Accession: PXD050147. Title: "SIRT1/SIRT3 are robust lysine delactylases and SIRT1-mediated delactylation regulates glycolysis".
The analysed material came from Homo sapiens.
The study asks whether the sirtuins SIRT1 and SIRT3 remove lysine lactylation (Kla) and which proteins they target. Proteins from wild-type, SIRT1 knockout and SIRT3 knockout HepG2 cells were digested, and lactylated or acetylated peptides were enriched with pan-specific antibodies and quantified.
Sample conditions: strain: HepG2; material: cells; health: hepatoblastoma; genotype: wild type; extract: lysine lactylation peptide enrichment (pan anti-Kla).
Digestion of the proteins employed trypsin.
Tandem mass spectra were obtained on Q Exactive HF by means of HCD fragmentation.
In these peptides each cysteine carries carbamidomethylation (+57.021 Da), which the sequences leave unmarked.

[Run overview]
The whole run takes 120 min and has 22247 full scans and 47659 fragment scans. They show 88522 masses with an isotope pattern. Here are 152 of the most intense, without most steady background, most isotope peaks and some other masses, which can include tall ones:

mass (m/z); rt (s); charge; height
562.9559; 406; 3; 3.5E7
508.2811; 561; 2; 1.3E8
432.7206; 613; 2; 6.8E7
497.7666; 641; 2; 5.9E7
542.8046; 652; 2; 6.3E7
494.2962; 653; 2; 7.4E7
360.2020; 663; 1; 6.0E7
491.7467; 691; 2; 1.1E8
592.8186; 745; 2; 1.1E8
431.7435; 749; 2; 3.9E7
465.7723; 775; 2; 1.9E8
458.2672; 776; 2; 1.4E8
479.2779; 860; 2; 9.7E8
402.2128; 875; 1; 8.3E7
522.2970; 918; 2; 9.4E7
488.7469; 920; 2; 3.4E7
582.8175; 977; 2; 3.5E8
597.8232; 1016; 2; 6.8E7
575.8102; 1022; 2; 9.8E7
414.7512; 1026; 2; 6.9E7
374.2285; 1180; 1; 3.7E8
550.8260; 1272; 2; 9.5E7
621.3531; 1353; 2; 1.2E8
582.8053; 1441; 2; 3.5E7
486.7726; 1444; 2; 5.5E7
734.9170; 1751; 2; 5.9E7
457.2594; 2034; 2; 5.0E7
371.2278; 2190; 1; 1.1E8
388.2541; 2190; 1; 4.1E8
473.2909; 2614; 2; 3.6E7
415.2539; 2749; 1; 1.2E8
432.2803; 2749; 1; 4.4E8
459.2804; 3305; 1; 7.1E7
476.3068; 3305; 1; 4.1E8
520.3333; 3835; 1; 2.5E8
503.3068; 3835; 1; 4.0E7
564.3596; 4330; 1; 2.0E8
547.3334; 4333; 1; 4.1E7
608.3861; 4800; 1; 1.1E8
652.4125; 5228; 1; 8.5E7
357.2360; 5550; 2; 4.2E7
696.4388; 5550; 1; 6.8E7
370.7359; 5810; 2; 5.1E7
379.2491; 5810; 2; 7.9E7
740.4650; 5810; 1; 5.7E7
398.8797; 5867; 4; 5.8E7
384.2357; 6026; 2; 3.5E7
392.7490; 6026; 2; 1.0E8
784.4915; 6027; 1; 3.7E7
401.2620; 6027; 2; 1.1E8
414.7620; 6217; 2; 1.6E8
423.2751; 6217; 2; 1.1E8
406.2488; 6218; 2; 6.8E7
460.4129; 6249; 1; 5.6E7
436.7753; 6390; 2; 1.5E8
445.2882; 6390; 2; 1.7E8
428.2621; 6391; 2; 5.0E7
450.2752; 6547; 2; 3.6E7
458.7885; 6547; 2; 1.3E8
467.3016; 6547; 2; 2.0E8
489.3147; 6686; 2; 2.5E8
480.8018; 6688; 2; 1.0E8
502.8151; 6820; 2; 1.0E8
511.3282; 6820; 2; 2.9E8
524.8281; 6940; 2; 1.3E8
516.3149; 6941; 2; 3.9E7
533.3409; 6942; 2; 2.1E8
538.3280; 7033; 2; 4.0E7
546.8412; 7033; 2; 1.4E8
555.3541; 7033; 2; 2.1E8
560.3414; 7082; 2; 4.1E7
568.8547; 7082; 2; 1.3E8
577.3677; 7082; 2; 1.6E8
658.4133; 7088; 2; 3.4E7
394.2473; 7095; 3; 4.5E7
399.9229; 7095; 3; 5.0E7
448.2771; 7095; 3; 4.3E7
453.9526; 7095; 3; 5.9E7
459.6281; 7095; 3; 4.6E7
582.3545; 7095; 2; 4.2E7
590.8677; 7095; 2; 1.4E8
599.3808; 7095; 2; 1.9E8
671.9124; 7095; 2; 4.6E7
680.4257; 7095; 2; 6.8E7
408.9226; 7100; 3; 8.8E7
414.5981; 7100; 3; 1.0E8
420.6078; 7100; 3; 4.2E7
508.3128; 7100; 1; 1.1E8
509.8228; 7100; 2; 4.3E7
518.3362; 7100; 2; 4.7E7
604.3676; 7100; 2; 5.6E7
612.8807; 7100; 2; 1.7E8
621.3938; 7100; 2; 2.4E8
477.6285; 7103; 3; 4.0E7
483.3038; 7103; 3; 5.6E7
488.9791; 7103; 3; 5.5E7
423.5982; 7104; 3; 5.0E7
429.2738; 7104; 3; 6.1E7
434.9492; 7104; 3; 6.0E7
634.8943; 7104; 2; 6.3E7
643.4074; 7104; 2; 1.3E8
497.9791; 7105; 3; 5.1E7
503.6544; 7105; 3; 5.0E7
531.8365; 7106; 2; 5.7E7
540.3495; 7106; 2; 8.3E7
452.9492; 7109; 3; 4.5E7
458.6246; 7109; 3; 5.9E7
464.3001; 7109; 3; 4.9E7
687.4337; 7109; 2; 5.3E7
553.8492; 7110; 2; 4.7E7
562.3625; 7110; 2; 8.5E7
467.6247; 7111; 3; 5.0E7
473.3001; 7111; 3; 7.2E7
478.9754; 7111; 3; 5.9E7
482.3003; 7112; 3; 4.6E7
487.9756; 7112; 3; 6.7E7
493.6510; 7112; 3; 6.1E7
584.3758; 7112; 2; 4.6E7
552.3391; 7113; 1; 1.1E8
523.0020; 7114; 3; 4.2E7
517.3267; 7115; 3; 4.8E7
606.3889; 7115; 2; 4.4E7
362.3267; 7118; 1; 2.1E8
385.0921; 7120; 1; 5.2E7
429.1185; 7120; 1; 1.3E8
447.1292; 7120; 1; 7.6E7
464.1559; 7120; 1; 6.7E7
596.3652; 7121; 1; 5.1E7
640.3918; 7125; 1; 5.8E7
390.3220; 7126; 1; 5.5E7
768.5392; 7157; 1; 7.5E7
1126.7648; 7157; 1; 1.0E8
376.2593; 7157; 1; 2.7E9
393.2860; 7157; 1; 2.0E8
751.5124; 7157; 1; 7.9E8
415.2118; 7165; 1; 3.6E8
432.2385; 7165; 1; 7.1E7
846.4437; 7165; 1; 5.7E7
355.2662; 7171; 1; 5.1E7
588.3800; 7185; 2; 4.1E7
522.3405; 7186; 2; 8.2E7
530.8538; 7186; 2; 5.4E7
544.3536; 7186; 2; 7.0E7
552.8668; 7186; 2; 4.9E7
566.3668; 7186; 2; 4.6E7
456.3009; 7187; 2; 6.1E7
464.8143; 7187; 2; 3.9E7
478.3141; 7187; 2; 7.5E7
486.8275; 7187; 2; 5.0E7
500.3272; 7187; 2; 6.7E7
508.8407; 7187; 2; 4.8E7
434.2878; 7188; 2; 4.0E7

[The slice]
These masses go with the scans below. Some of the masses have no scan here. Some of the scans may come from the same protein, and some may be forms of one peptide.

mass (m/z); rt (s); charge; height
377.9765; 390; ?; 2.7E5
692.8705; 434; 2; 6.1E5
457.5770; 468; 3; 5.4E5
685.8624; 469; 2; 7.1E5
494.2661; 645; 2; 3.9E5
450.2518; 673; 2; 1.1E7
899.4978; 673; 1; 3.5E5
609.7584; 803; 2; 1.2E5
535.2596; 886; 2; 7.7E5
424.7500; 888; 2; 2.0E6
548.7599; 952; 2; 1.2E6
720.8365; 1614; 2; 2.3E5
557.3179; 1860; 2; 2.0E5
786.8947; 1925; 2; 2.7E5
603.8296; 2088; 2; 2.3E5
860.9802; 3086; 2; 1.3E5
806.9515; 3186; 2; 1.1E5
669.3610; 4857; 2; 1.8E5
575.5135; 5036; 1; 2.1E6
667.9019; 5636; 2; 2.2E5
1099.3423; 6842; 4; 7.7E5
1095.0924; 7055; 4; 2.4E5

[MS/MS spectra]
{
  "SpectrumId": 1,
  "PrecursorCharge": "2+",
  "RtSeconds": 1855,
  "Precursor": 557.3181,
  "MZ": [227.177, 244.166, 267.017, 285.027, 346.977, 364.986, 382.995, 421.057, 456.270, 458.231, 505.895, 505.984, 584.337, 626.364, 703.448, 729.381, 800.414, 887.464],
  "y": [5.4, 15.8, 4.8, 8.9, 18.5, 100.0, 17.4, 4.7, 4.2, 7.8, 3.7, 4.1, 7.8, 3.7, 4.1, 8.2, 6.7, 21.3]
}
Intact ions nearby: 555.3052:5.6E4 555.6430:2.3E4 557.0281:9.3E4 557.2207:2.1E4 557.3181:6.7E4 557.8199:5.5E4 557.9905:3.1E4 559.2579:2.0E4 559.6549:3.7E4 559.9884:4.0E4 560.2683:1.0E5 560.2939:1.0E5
Marked peaks: y4+ 458.231, y6+ +AK[Lactyl] 729.381, y7+ +A 800.414, y8+ +S 887.464, b2+ +LL 227.177, b5+ +SAA 456.270
Possible sequences: {"LLSAAK[Lactyl]APDR": 0.40}

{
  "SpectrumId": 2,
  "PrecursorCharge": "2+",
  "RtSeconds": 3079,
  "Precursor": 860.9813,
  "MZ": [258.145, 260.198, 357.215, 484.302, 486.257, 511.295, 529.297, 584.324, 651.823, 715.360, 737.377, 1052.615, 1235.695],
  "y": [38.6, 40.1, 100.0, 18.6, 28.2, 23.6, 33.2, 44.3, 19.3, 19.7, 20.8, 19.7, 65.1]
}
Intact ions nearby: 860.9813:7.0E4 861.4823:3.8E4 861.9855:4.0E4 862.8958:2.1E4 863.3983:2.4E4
Marked peaks: y2+ +IK 260.198, y5+ +PGD 529.297, y12+ 1235.695, b2+ +K[Lactyl]G 258.145, b3+ +V 357.215, b4+ +E 486.257, y5-H2O+ 511.295
Possible sequences: {"K[Lactyl]GVEPSPSPIKPGDIK": 0.40}

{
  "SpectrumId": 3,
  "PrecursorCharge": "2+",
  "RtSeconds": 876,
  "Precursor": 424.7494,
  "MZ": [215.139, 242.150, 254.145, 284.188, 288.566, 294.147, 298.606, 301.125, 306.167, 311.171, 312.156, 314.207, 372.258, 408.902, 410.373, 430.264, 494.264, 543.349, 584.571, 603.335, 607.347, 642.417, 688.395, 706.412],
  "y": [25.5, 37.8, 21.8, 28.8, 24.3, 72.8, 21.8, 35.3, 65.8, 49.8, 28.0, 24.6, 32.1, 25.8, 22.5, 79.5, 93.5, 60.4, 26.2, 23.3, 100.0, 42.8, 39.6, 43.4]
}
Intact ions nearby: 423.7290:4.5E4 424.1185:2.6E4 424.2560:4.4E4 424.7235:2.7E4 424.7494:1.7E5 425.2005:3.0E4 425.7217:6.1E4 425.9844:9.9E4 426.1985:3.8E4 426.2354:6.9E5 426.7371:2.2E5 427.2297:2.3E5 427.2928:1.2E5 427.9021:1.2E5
Marked peaks: y2+ +M[Oxidation]K 294.147, y3+ +K[Lactyl] 494.264, y4+ +L 607.347, y5+ +V 706.412, b3+ +AAV 242.150, y3-CH4SO+ 430.264, y4-CH4SO+ 543.349, y5-CH4SO+ 642.417
Possible sequences: {"AAVLK[Lactyl]M[Oxidation]K": 0.90}

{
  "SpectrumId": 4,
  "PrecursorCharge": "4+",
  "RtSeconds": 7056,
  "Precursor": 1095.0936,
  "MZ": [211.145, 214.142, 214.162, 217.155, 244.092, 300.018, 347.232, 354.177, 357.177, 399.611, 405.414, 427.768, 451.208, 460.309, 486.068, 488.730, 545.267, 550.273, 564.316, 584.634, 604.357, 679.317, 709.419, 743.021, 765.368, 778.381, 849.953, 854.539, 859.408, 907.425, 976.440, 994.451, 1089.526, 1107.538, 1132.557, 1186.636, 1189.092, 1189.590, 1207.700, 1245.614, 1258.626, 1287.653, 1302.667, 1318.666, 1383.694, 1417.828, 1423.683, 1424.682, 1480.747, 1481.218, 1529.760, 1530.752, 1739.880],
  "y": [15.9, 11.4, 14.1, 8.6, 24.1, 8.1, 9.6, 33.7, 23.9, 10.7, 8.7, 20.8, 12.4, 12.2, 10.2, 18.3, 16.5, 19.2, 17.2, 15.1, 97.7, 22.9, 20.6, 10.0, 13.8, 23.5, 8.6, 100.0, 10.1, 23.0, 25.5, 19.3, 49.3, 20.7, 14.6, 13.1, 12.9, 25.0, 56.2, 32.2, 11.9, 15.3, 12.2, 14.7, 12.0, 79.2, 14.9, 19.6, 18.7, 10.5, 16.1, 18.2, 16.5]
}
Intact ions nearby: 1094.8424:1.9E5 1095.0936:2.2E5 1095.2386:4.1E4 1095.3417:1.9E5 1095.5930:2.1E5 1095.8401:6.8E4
Marked peaks: y2+ +K[Lactyl]K 347.232, y3+ +L 460.309, y7+ 854.539, y7++ 427.768, y11+ 1207.700, y11++ 604.357, y13+ +PL 1417.828, y13++ 709.419, b4+ 451.208, b5+ +V 550.273, b6+ +E 679.317, b7+ +V 778.381, b8+ +E 907.425, b9+ +S 994.451, b10+ +I 1107.538, b14+ 1529.760, b14++ 765.368, b21++ 1132.557, b22++ +I 1189.092, b23++ +L 1245.614, b26++ +IQD 1423.683, b9-H2O+ 976.440, b9-H2O++ 488.730, b10-H2O+ 1089.526, b10-H2O++ 545.267, int(IP) 211.145, int(QD) 244.092, int(PGAQ) 354.177, int(IQD) 357.177, int(PLPGAQ) 564.316, b22++ 13C 1189.590, b14+ 13C 1530.752
Possible sequences: {"NAQHVEVESIPLPDMPHAPSNILIQDIPLPGAQPPSILK[Lactyl]K as its M+1 isotope": 0.40}

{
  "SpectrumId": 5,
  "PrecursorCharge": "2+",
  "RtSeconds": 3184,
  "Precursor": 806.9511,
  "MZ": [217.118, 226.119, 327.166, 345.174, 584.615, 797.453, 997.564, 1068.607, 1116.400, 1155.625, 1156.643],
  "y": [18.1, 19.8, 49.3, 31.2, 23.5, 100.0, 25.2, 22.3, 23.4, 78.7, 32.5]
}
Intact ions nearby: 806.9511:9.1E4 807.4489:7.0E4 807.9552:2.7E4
Marked peaks: y7+ 797.453, y8+ +K[Lactyl] 997.564, y9+ +A 1068.607, y10+ +S 1155.625, b4+ 345.174, b3-H2O+ 226.119, b4-H2O+ 327.166
Possible sequences: {"ATATISAK[Lactyl]PQITNPK": 0.40}

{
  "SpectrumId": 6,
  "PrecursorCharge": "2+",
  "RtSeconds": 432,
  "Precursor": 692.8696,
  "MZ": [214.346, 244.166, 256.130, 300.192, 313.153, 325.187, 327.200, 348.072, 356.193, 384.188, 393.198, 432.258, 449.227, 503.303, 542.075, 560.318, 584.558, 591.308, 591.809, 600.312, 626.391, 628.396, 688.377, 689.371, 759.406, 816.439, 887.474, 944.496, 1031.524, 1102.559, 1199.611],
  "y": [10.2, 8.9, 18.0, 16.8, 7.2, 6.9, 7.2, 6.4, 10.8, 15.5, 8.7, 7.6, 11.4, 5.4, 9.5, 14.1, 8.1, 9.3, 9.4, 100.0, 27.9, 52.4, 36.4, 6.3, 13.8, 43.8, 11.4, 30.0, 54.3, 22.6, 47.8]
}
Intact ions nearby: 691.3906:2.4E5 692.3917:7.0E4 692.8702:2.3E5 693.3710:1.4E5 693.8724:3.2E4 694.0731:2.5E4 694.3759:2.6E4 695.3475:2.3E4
Marked peaks: y3+ +GK[Lactyl]R 432.258, y4+ +A 503.303, y5+ +G 560.318, y7+ +GA 688.377, y8+ +A 759.406, y9+ +G 816.439, y10+ +A 887.474, y11+ +G 944.496, y12+ +S 1031.524, y13+ +A 1102.559, y14+ +P 1199.611, y14++ 600.312, y14-H2O++ 591.308, int(PAS) 256.130, int(PASG) 313.153, int(PASGA) 384.188, y14-H2O++ 13C 591.809
Possible sequences: {"GKPASGAGAGAGAGK[Lactyl]R": 0.80}

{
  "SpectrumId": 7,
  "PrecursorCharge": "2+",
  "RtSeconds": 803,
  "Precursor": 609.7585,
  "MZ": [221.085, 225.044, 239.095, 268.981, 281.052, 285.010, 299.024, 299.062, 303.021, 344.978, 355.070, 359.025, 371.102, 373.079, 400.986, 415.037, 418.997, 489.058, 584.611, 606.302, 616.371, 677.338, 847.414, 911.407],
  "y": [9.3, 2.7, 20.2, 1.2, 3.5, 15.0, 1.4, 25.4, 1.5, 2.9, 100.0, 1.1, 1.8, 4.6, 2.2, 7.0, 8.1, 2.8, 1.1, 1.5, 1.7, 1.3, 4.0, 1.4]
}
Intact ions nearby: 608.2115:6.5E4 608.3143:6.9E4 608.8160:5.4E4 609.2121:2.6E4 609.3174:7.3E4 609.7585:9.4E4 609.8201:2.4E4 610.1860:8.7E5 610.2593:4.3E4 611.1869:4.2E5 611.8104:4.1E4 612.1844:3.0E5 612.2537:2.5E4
Marked peaks: y4+ 606.302, y5+ +A 677.338, y7+ +SM[Oxidation] 911.407, y7-CH4SO+ 847.414
Possible sequences: {"FCSM[Oxidation]ACAK[Lactyl]R": 0.40}

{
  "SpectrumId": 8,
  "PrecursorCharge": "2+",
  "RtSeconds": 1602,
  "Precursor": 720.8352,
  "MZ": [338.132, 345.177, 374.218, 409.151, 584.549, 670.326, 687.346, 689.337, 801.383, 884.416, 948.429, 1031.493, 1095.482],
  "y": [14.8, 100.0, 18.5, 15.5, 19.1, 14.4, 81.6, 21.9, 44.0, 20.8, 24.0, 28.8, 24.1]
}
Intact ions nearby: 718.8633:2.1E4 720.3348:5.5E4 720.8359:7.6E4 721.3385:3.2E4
Marked peaks: y3+ +QAR 374.218, y6+ +PTD 687.346, y7+ +N 801.383, y8+ +M[Oxidation] 948.429, y9+ +F 1095.482, b3+ +SGK[Lactyl] 345.177, y6-NH3+ 670.326, y9-CH4SO+ 1031.493
Possible sequences: {"SGK[Lactyl]FM[Oxidation]NPTDQAR as its M+1 isotope": 0.40}

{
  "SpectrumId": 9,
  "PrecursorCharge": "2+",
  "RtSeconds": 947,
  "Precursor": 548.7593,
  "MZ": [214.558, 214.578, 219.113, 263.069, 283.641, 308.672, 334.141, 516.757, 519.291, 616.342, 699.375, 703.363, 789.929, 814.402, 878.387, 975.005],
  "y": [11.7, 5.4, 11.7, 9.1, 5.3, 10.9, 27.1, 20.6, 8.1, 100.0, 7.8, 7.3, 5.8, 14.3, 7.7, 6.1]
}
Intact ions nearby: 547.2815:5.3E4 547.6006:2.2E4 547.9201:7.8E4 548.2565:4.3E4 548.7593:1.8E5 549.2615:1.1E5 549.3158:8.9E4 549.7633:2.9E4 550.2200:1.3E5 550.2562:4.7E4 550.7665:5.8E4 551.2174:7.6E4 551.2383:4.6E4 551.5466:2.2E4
Marked peaks: y4+ 519.291, y5+ +P 616.342, y5++ 308.672, b2+ +FA 219.113, b3+ +D 334.141, y6-CH4SO+ 699.375, y7-CH4SO+ 814.402, prec-CH4SO++ 516.757, int(DM[Oxidation]) 263.069
Possible sequences: {"FADM[Oxidation]PGK[Lactyl]SR": 0.85}

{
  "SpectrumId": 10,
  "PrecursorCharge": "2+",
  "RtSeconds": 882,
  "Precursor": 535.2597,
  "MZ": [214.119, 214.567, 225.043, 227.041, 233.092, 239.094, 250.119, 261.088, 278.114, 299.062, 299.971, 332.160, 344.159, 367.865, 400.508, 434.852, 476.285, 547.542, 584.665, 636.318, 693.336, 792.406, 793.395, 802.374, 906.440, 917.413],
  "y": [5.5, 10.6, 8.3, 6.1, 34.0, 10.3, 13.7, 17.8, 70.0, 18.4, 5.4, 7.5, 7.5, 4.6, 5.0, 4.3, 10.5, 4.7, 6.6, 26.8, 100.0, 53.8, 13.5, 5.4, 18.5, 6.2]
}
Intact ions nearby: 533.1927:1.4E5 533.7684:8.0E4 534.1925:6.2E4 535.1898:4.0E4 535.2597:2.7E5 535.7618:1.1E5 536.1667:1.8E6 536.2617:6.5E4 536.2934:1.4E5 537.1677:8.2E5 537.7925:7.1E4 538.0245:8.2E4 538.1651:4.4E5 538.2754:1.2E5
Marked peaks: y3+ +TK[Lactyl]R 476.285, y4+ +C 636.318, y5+ +G 693.336, y6+ +V 792.406, y7+ +N 906.440, b2+ +YN 278.114, b2-NH3+ 261.088, a2+ 250.119, int(NV) 214.119
Possible sequences: {"YNVGCTK[Lactyl]R": 0.90}

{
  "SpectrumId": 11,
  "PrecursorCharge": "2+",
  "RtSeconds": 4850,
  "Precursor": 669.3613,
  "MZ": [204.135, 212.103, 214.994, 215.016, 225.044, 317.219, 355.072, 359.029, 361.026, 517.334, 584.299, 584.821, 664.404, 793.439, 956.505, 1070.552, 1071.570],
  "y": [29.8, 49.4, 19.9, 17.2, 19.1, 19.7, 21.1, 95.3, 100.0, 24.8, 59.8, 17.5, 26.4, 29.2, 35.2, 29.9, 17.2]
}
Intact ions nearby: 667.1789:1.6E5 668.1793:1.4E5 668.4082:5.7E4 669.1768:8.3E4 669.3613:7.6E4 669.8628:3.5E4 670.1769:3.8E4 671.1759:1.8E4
Marked peaks: y2+ +GK 204.135, y3+ +L 317.219, y4+ +K[Lactyl] 517.334, y5+ +F 664.404, y6+ +E 793.439, y7+ +Y 956.505, y8+ +N 1070.552, y9++ +P 584.299, int(PN) 212.103
Possible sequences: {"GIPNYEFK[Lactyl]LGK": 0.90}

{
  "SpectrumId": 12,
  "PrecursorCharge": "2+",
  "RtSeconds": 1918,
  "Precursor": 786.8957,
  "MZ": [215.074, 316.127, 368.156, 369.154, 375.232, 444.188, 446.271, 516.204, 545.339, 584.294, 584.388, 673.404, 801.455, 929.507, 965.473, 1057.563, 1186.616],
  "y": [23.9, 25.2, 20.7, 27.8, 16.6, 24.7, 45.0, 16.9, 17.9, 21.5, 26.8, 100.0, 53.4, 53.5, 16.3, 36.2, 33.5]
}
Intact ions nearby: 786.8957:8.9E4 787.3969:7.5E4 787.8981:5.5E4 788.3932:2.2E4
Marked peaks: y2+ +K[Lactyl]R 375.232, y3+ +A 446.271, y4+ +V 545.339, y6+ +GA 673.404, y7+ +Q 801.455, y8+ +Q 929.507, y9+ +Q 1057.563, y10+ +E 1186.616, b4+ 516.204, b3-H2O+ 369.154, int(WE) 316.127, int(WEQ) 444.188
Possible sequences: {"EAWEQQQGAVAK[Lactyl]R": 0.90}

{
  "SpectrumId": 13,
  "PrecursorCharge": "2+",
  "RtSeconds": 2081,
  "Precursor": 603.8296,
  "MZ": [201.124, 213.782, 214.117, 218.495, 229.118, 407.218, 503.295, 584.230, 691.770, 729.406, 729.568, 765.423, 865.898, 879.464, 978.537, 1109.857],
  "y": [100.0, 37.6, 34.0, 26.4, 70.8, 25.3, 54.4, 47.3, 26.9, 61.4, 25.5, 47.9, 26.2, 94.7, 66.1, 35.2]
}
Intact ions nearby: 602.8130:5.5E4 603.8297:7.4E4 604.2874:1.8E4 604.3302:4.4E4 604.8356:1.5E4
Marked peaks: y3+ +QK[Lactyl]R 503.295, y5+ +YV 765.423, y6+ +N 879.464, y7+ +V 978.537, b2+ +EV 229.118, a2+ 201.124, int(VN) 214.117
Possible sequences: {"EVVNYVQK[Lactyl]R": 0.90}

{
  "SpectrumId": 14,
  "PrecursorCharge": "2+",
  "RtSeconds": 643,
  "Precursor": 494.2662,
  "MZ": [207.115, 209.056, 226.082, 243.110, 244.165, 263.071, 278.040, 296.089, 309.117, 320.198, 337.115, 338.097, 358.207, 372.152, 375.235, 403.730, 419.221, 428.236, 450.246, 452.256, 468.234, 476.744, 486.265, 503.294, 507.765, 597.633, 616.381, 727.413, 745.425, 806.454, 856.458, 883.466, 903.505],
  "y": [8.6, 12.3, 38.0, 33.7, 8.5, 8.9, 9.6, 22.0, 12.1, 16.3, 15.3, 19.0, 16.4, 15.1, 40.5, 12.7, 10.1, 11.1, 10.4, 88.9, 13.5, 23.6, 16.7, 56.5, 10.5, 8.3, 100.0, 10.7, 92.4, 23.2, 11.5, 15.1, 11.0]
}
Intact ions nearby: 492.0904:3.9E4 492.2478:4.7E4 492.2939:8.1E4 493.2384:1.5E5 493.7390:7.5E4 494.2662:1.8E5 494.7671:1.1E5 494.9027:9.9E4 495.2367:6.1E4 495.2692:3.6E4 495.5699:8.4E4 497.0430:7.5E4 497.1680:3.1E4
Marked peaks: y2+ +K[Lactyl]R 375.235, y3+ +Q 503.294, y4+ +L 616.381, y5+ +E 745.425, b2+ +NQ 243.110, b3+ +E 372.152, y2-NH3+ 358.207, y3-NH3+ 486.265, y5-H2O+ 727.413, y6-NH3+ 856.458, y6-H2O++ 428.236, b2-NH3+ 226.082
Possible sequences: {"NQELQK[Lactyl]R": 0.90}

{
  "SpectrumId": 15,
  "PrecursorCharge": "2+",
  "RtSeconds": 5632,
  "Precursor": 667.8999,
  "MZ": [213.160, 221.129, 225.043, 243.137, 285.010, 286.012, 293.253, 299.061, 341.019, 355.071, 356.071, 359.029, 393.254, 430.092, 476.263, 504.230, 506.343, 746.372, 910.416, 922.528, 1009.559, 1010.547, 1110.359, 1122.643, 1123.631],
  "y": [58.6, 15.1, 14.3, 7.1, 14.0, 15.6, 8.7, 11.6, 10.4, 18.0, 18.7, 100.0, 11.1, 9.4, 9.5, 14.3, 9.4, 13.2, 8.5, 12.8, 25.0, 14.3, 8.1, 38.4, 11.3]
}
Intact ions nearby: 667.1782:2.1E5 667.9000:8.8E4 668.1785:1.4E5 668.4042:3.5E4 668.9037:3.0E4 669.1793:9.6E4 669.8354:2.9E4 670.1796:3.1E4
Marked peaks: y3+ +FVK 393.254, y7+ 922.528, y8+ +S 1009.559, y9+ +L 1122.643, b2+ +LV 213.160, int(SSEK[Lactyl]) 504.230
Possible sequences: {"LVLSSEK[Lactyl]LFVK": 0.90}

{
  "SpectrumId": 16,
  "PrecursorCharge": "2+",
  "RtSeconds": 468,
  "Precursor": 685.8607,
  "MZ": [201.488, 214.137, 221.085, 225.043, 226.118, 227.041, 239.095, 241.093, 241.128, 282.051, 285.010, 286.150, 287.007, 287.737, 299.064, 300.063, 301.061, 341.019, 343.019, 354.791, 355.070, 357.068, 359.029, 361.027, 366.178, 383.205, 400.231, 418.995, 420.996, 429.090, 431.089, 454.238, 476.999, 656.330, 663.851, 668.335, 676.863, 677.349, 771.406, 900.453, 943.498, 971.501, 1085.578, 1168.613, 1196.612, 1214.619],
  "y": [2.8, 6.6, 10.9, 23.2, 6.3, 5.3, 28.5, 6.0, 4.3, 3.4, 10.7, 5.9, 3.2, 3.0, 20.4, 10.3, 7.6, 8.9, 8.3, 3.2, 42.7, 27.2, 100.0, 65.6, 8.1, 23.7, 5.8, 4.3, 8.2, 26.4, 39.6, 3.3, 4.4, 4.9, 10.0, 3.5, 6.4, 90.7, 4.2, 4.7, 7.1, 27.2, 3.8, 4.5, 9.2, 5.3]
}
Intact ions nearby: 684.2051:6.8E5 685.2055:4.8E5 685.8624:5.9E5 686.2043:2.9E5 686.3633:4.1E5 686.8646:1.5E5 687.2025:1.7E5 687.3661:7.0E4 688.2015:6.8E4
Marked peaks: y3+ +PQR 400.231, y8+ 771.406, y10+ +NK[Lactyl] 1085.578, y11+ +E 1214.619, b2+ +RE 286.150, b8+ 900.453, b9+ +A 971.501, b11+ +PQ 1196.612, y3-NH3+ 383.205, y4-NH3+ 454.238, a9+ 943.498, a11+ 1168.613, prec-H2O++ 676.863, prec-NH3++ 677.349
Possible sequences: {"RENK[Lactyl]GATAAPQR": 0.65}

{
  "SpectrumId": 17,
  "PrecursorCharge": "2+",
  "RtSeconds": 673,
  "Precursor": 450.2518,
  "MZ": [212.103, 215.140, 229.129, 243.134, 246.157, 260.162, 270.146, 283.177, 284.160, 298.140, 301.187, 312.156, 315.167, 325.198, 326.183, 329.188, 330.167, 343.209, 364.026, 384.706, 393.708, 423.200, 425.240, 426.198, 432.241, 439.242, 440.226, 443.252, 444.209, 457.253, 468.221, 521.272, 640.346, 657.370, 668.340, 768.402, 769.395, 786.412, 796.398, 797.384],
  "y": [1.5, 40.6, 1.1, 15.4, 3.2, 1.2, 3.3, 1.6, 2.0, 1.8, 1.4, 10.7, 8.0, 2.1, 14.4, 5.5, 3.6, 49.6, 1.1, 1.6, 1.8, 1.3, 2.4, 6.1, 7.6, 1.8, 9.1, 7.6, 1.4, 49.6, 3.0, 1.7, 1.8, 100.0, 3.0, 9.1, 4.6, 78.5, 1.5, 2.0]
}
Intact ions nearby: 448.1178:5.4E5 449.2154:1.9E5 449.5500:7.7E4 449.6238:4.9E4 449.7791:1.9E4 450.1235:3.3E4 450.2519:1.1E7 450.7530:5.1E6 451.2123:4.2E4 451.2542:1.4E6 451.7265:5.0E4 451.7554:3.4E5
Marked peaks: y2+ +AR 246.157, y3+ +P 343.209, y4+ +N 457.253, y4++ 229.129, y5+ +K[Lactyl] 657.370, y5++ 329.188, y6+ +E 786.412, y6++ 393.708, b2+ +IE 243.134, b3+ +K[Lactyl] 443.252, y3-H2O+ 325.198, y3-NH3+ 326.183, y4-H2O+ 439.242, y4-NH3+ 440.226, y5-NH3+ 640.346, y6-H2O+ 768.402, y6-H2O++ 384.706, b3-H2O+ 425.240, b4-H2O++ 270.146, a2+ 215.140, int(NP) 212.103, int(EK[Lactyl]-H2O) 312.156, int(K[Lactyl]N) 315.167, int(EK[Lactyl]) 330.167, int(EK[Lactyl]N-H2O) 426.198, int(EK[Lactyl]N) 444.209
Possible sequences: {"IEK[Lactyl]NPAR": 0.90}

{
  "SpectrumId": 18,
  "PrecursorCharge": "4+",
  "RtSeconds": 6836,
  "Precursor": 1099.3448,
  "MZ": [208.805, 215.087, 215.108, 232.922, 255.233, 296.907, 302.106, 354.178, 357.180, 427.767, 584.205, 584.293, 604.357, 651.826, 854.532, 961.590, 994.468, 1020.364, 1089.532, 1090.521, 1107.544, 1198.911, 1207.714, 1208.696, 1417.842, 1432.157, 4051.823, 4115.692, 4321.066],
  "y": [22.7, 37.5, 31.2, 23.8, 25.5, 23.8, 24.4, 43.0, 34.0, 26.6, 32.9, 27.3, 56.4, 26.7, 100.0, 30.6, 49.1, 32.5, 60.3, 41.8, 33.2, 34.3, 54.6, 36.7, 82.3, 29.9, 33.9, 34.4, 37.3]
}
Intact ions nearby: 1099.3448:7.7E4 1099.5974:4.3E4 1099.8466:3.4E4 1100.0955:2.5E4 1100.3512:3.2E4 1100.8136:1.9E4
Marked peaks: y7+ 854.532, y7++ 427.767, y11+ 1207.714, y11++ 604.357, y13+ +PL 1417.842, b9+ 994.468, b10+ +I 1107.544, b10-H2O+ 1089.532, b10-NH3+ 1090.521, int(PGAQ) 354.178, int(IQD) 357.180
Possible sequences: {"NAQHVEVESIPLPDM[Oxidation]PHAPSNILIQDIPLPGAQPPSILK[Lactyl]K as its M+2 isotope": 0.25, "NAQHVEVESIPLPDM[Oxidation]PHAPSNILIQDIPLPGAQPPSILKK[Lactyl] as its M+2 isotope": 0.10}
Localization is not certain.

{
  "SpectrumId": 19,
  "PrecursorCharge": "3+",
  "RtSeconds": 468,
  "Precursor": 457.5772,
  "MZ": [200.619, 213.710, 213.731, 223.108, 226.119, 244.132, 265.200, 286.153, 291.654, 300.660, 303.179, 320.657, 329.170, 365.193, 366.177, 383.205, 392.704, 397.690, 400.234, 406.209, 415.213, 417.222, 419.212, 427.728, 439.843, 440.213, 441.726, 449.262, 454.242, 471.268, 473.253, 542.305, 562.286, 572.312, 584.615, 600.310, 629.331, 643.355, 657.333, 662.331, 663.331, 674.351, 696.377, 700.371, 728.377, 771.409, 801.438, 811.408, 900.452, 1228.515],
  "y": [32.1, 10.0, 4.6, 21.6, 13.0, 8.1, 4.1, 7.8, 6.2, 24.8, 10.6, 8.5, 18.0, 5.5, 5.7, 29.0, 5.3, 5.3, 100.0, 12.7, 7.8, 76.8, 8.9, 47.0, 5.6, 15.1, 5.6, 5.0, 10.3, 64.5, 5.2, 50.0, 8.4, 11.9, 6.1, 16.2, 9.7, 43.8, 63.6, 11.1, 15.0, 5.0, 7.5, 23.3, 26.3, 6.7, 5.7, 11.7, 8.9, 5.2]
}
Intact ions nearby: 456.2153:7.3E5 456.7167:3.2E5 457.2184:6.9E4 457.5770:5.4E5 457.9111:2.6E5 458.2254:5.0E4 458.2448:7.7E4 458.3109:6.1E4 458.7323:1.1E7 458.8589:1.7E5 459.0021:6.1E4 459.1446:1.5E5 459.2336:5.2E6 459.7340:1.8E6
Marked peaks: y2+ +QR 303.179, y3+ +P 400.234, y3++ 200.619, y4+ +A 471.268, y5+ +A 542.305, y6+ +T 643.355, y8+ +GA 771.409, b2+ +RE 286.153, b4+ +NK[Lactyl] 600.310, b4++ 300.660, b5+ +G 657.333, b5++ 329.170, b6+ +A 728.377, b7++ +T 415.213, b8+ +A 900.452, y3-NH3+ 383.205, y4-NH3+ 454.242, y7-H2O+ 696.377, b4-H2O++ 291.654, b5-NH3++ 320.657, b7-H2O+ 811.408, b7-H2O++ 406.209, b8-H2O++ 441.726, a6+ 700.371, int(PQ) 226.119, int(ATA) 244.132
Possible sequences: {"RENK[Lactyl]GATAAPQR": 0.90}

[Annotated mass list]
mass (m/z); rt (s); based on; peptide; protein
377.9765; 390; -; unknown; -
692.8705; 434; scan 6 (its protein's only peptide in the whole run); GKPASGAGAGAGAGK[Lactyl]R (uncertain); RRP9, if the peptide is right (rests on one peptide)
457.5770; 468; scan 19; RENK[Lactyl]GATAAPQR; WBP11
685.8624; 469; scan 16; RENK[Lactyl]GATAAPQR (uncertain); WBP11, if the peptide is right
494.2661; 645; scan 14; NQELQK[Lactyl]R; PSPC1
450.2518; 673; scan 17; IEK[Lactyl]NPAR; PSPC1
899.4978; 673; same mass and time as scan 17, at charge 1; IEK[Lactyl]NPAR; PSPC1
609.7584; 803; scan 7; FCSM[Oxidation]ACAK[Lactyl]R (only a guess); PHC2, if the peptide is right
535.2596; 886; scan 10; YNVGCTK[Lactyl]R; PHC2
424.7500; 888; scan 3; AAVLK[Lactyl]M[Oxidation]K; WBP11
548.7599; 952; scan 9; FADM[Oxidation]PGK[Lactyl]SR; WBP11
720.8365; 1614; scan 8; SGK[Lactyl]FM[Oxidation]NPTDQAR as its M+1 isotope (only a guess); WBP11, if the peptide is right
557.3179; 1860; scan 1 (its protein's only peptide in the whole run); LLSAAK[Lactyl]APDR (only a guess); PKN1, if the peptide is right (rests on one peptide)
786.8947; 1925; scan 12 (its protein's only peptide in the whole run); EAWEQQQGAVAK[Lactyl]R; NOP9 (rests on one peptide)
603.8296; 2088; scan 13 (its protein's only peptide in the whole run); EVVNYVQK[Lactyl]R; RMI1 (rests on one peptide)
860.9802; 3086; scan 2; K[Lactyl]GVEPSPSPIKPGDIK (only a guess); UFD1, if the peptide is right
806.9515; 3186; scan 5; ATATISAK[Lactyl]PQITNPK (only a guess); WBP11, if the peptide is right
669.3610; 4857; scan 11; GIPNYEFK[Lactyl]LGK; UFD1
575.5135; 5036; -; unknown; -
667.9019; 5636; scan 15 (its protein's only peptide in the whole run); LVLSSEK[Lactyl]LFVK; METTL18 (rests on one peptide)
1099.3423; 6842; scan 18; NAQHVEVESIPLPDM[Oxidation]PHAPSNILIQDIPLPGAQPPSILK[Lactyl]K as its M+2 isotope (only a guess); WBP11, if the peptide is right
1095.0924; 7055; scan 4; NAQHVEVESIPLPDMPHAPSNILIQDIPLPGAQPPSILK[Lactyl]K as its M+1 isotope (only a guess); WBP11, if the peptide is right

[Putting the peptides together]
- Scans 3, 9 and 19: 3 peptides of WW domain-binding protein 11 (WBP11, Q9Y2W2). These scans cover residues 42-48, 310-318 and 587-598 of its 641 residues. Scans 4, 5, 8, 16 and 18 may belong here too.
- Scans 14 and 17: 2 peptides of Paraspeckle component 1 (PSPC1, Q8WXF1). These scans cover residues 12-18 and 339-345 of its 523 residues.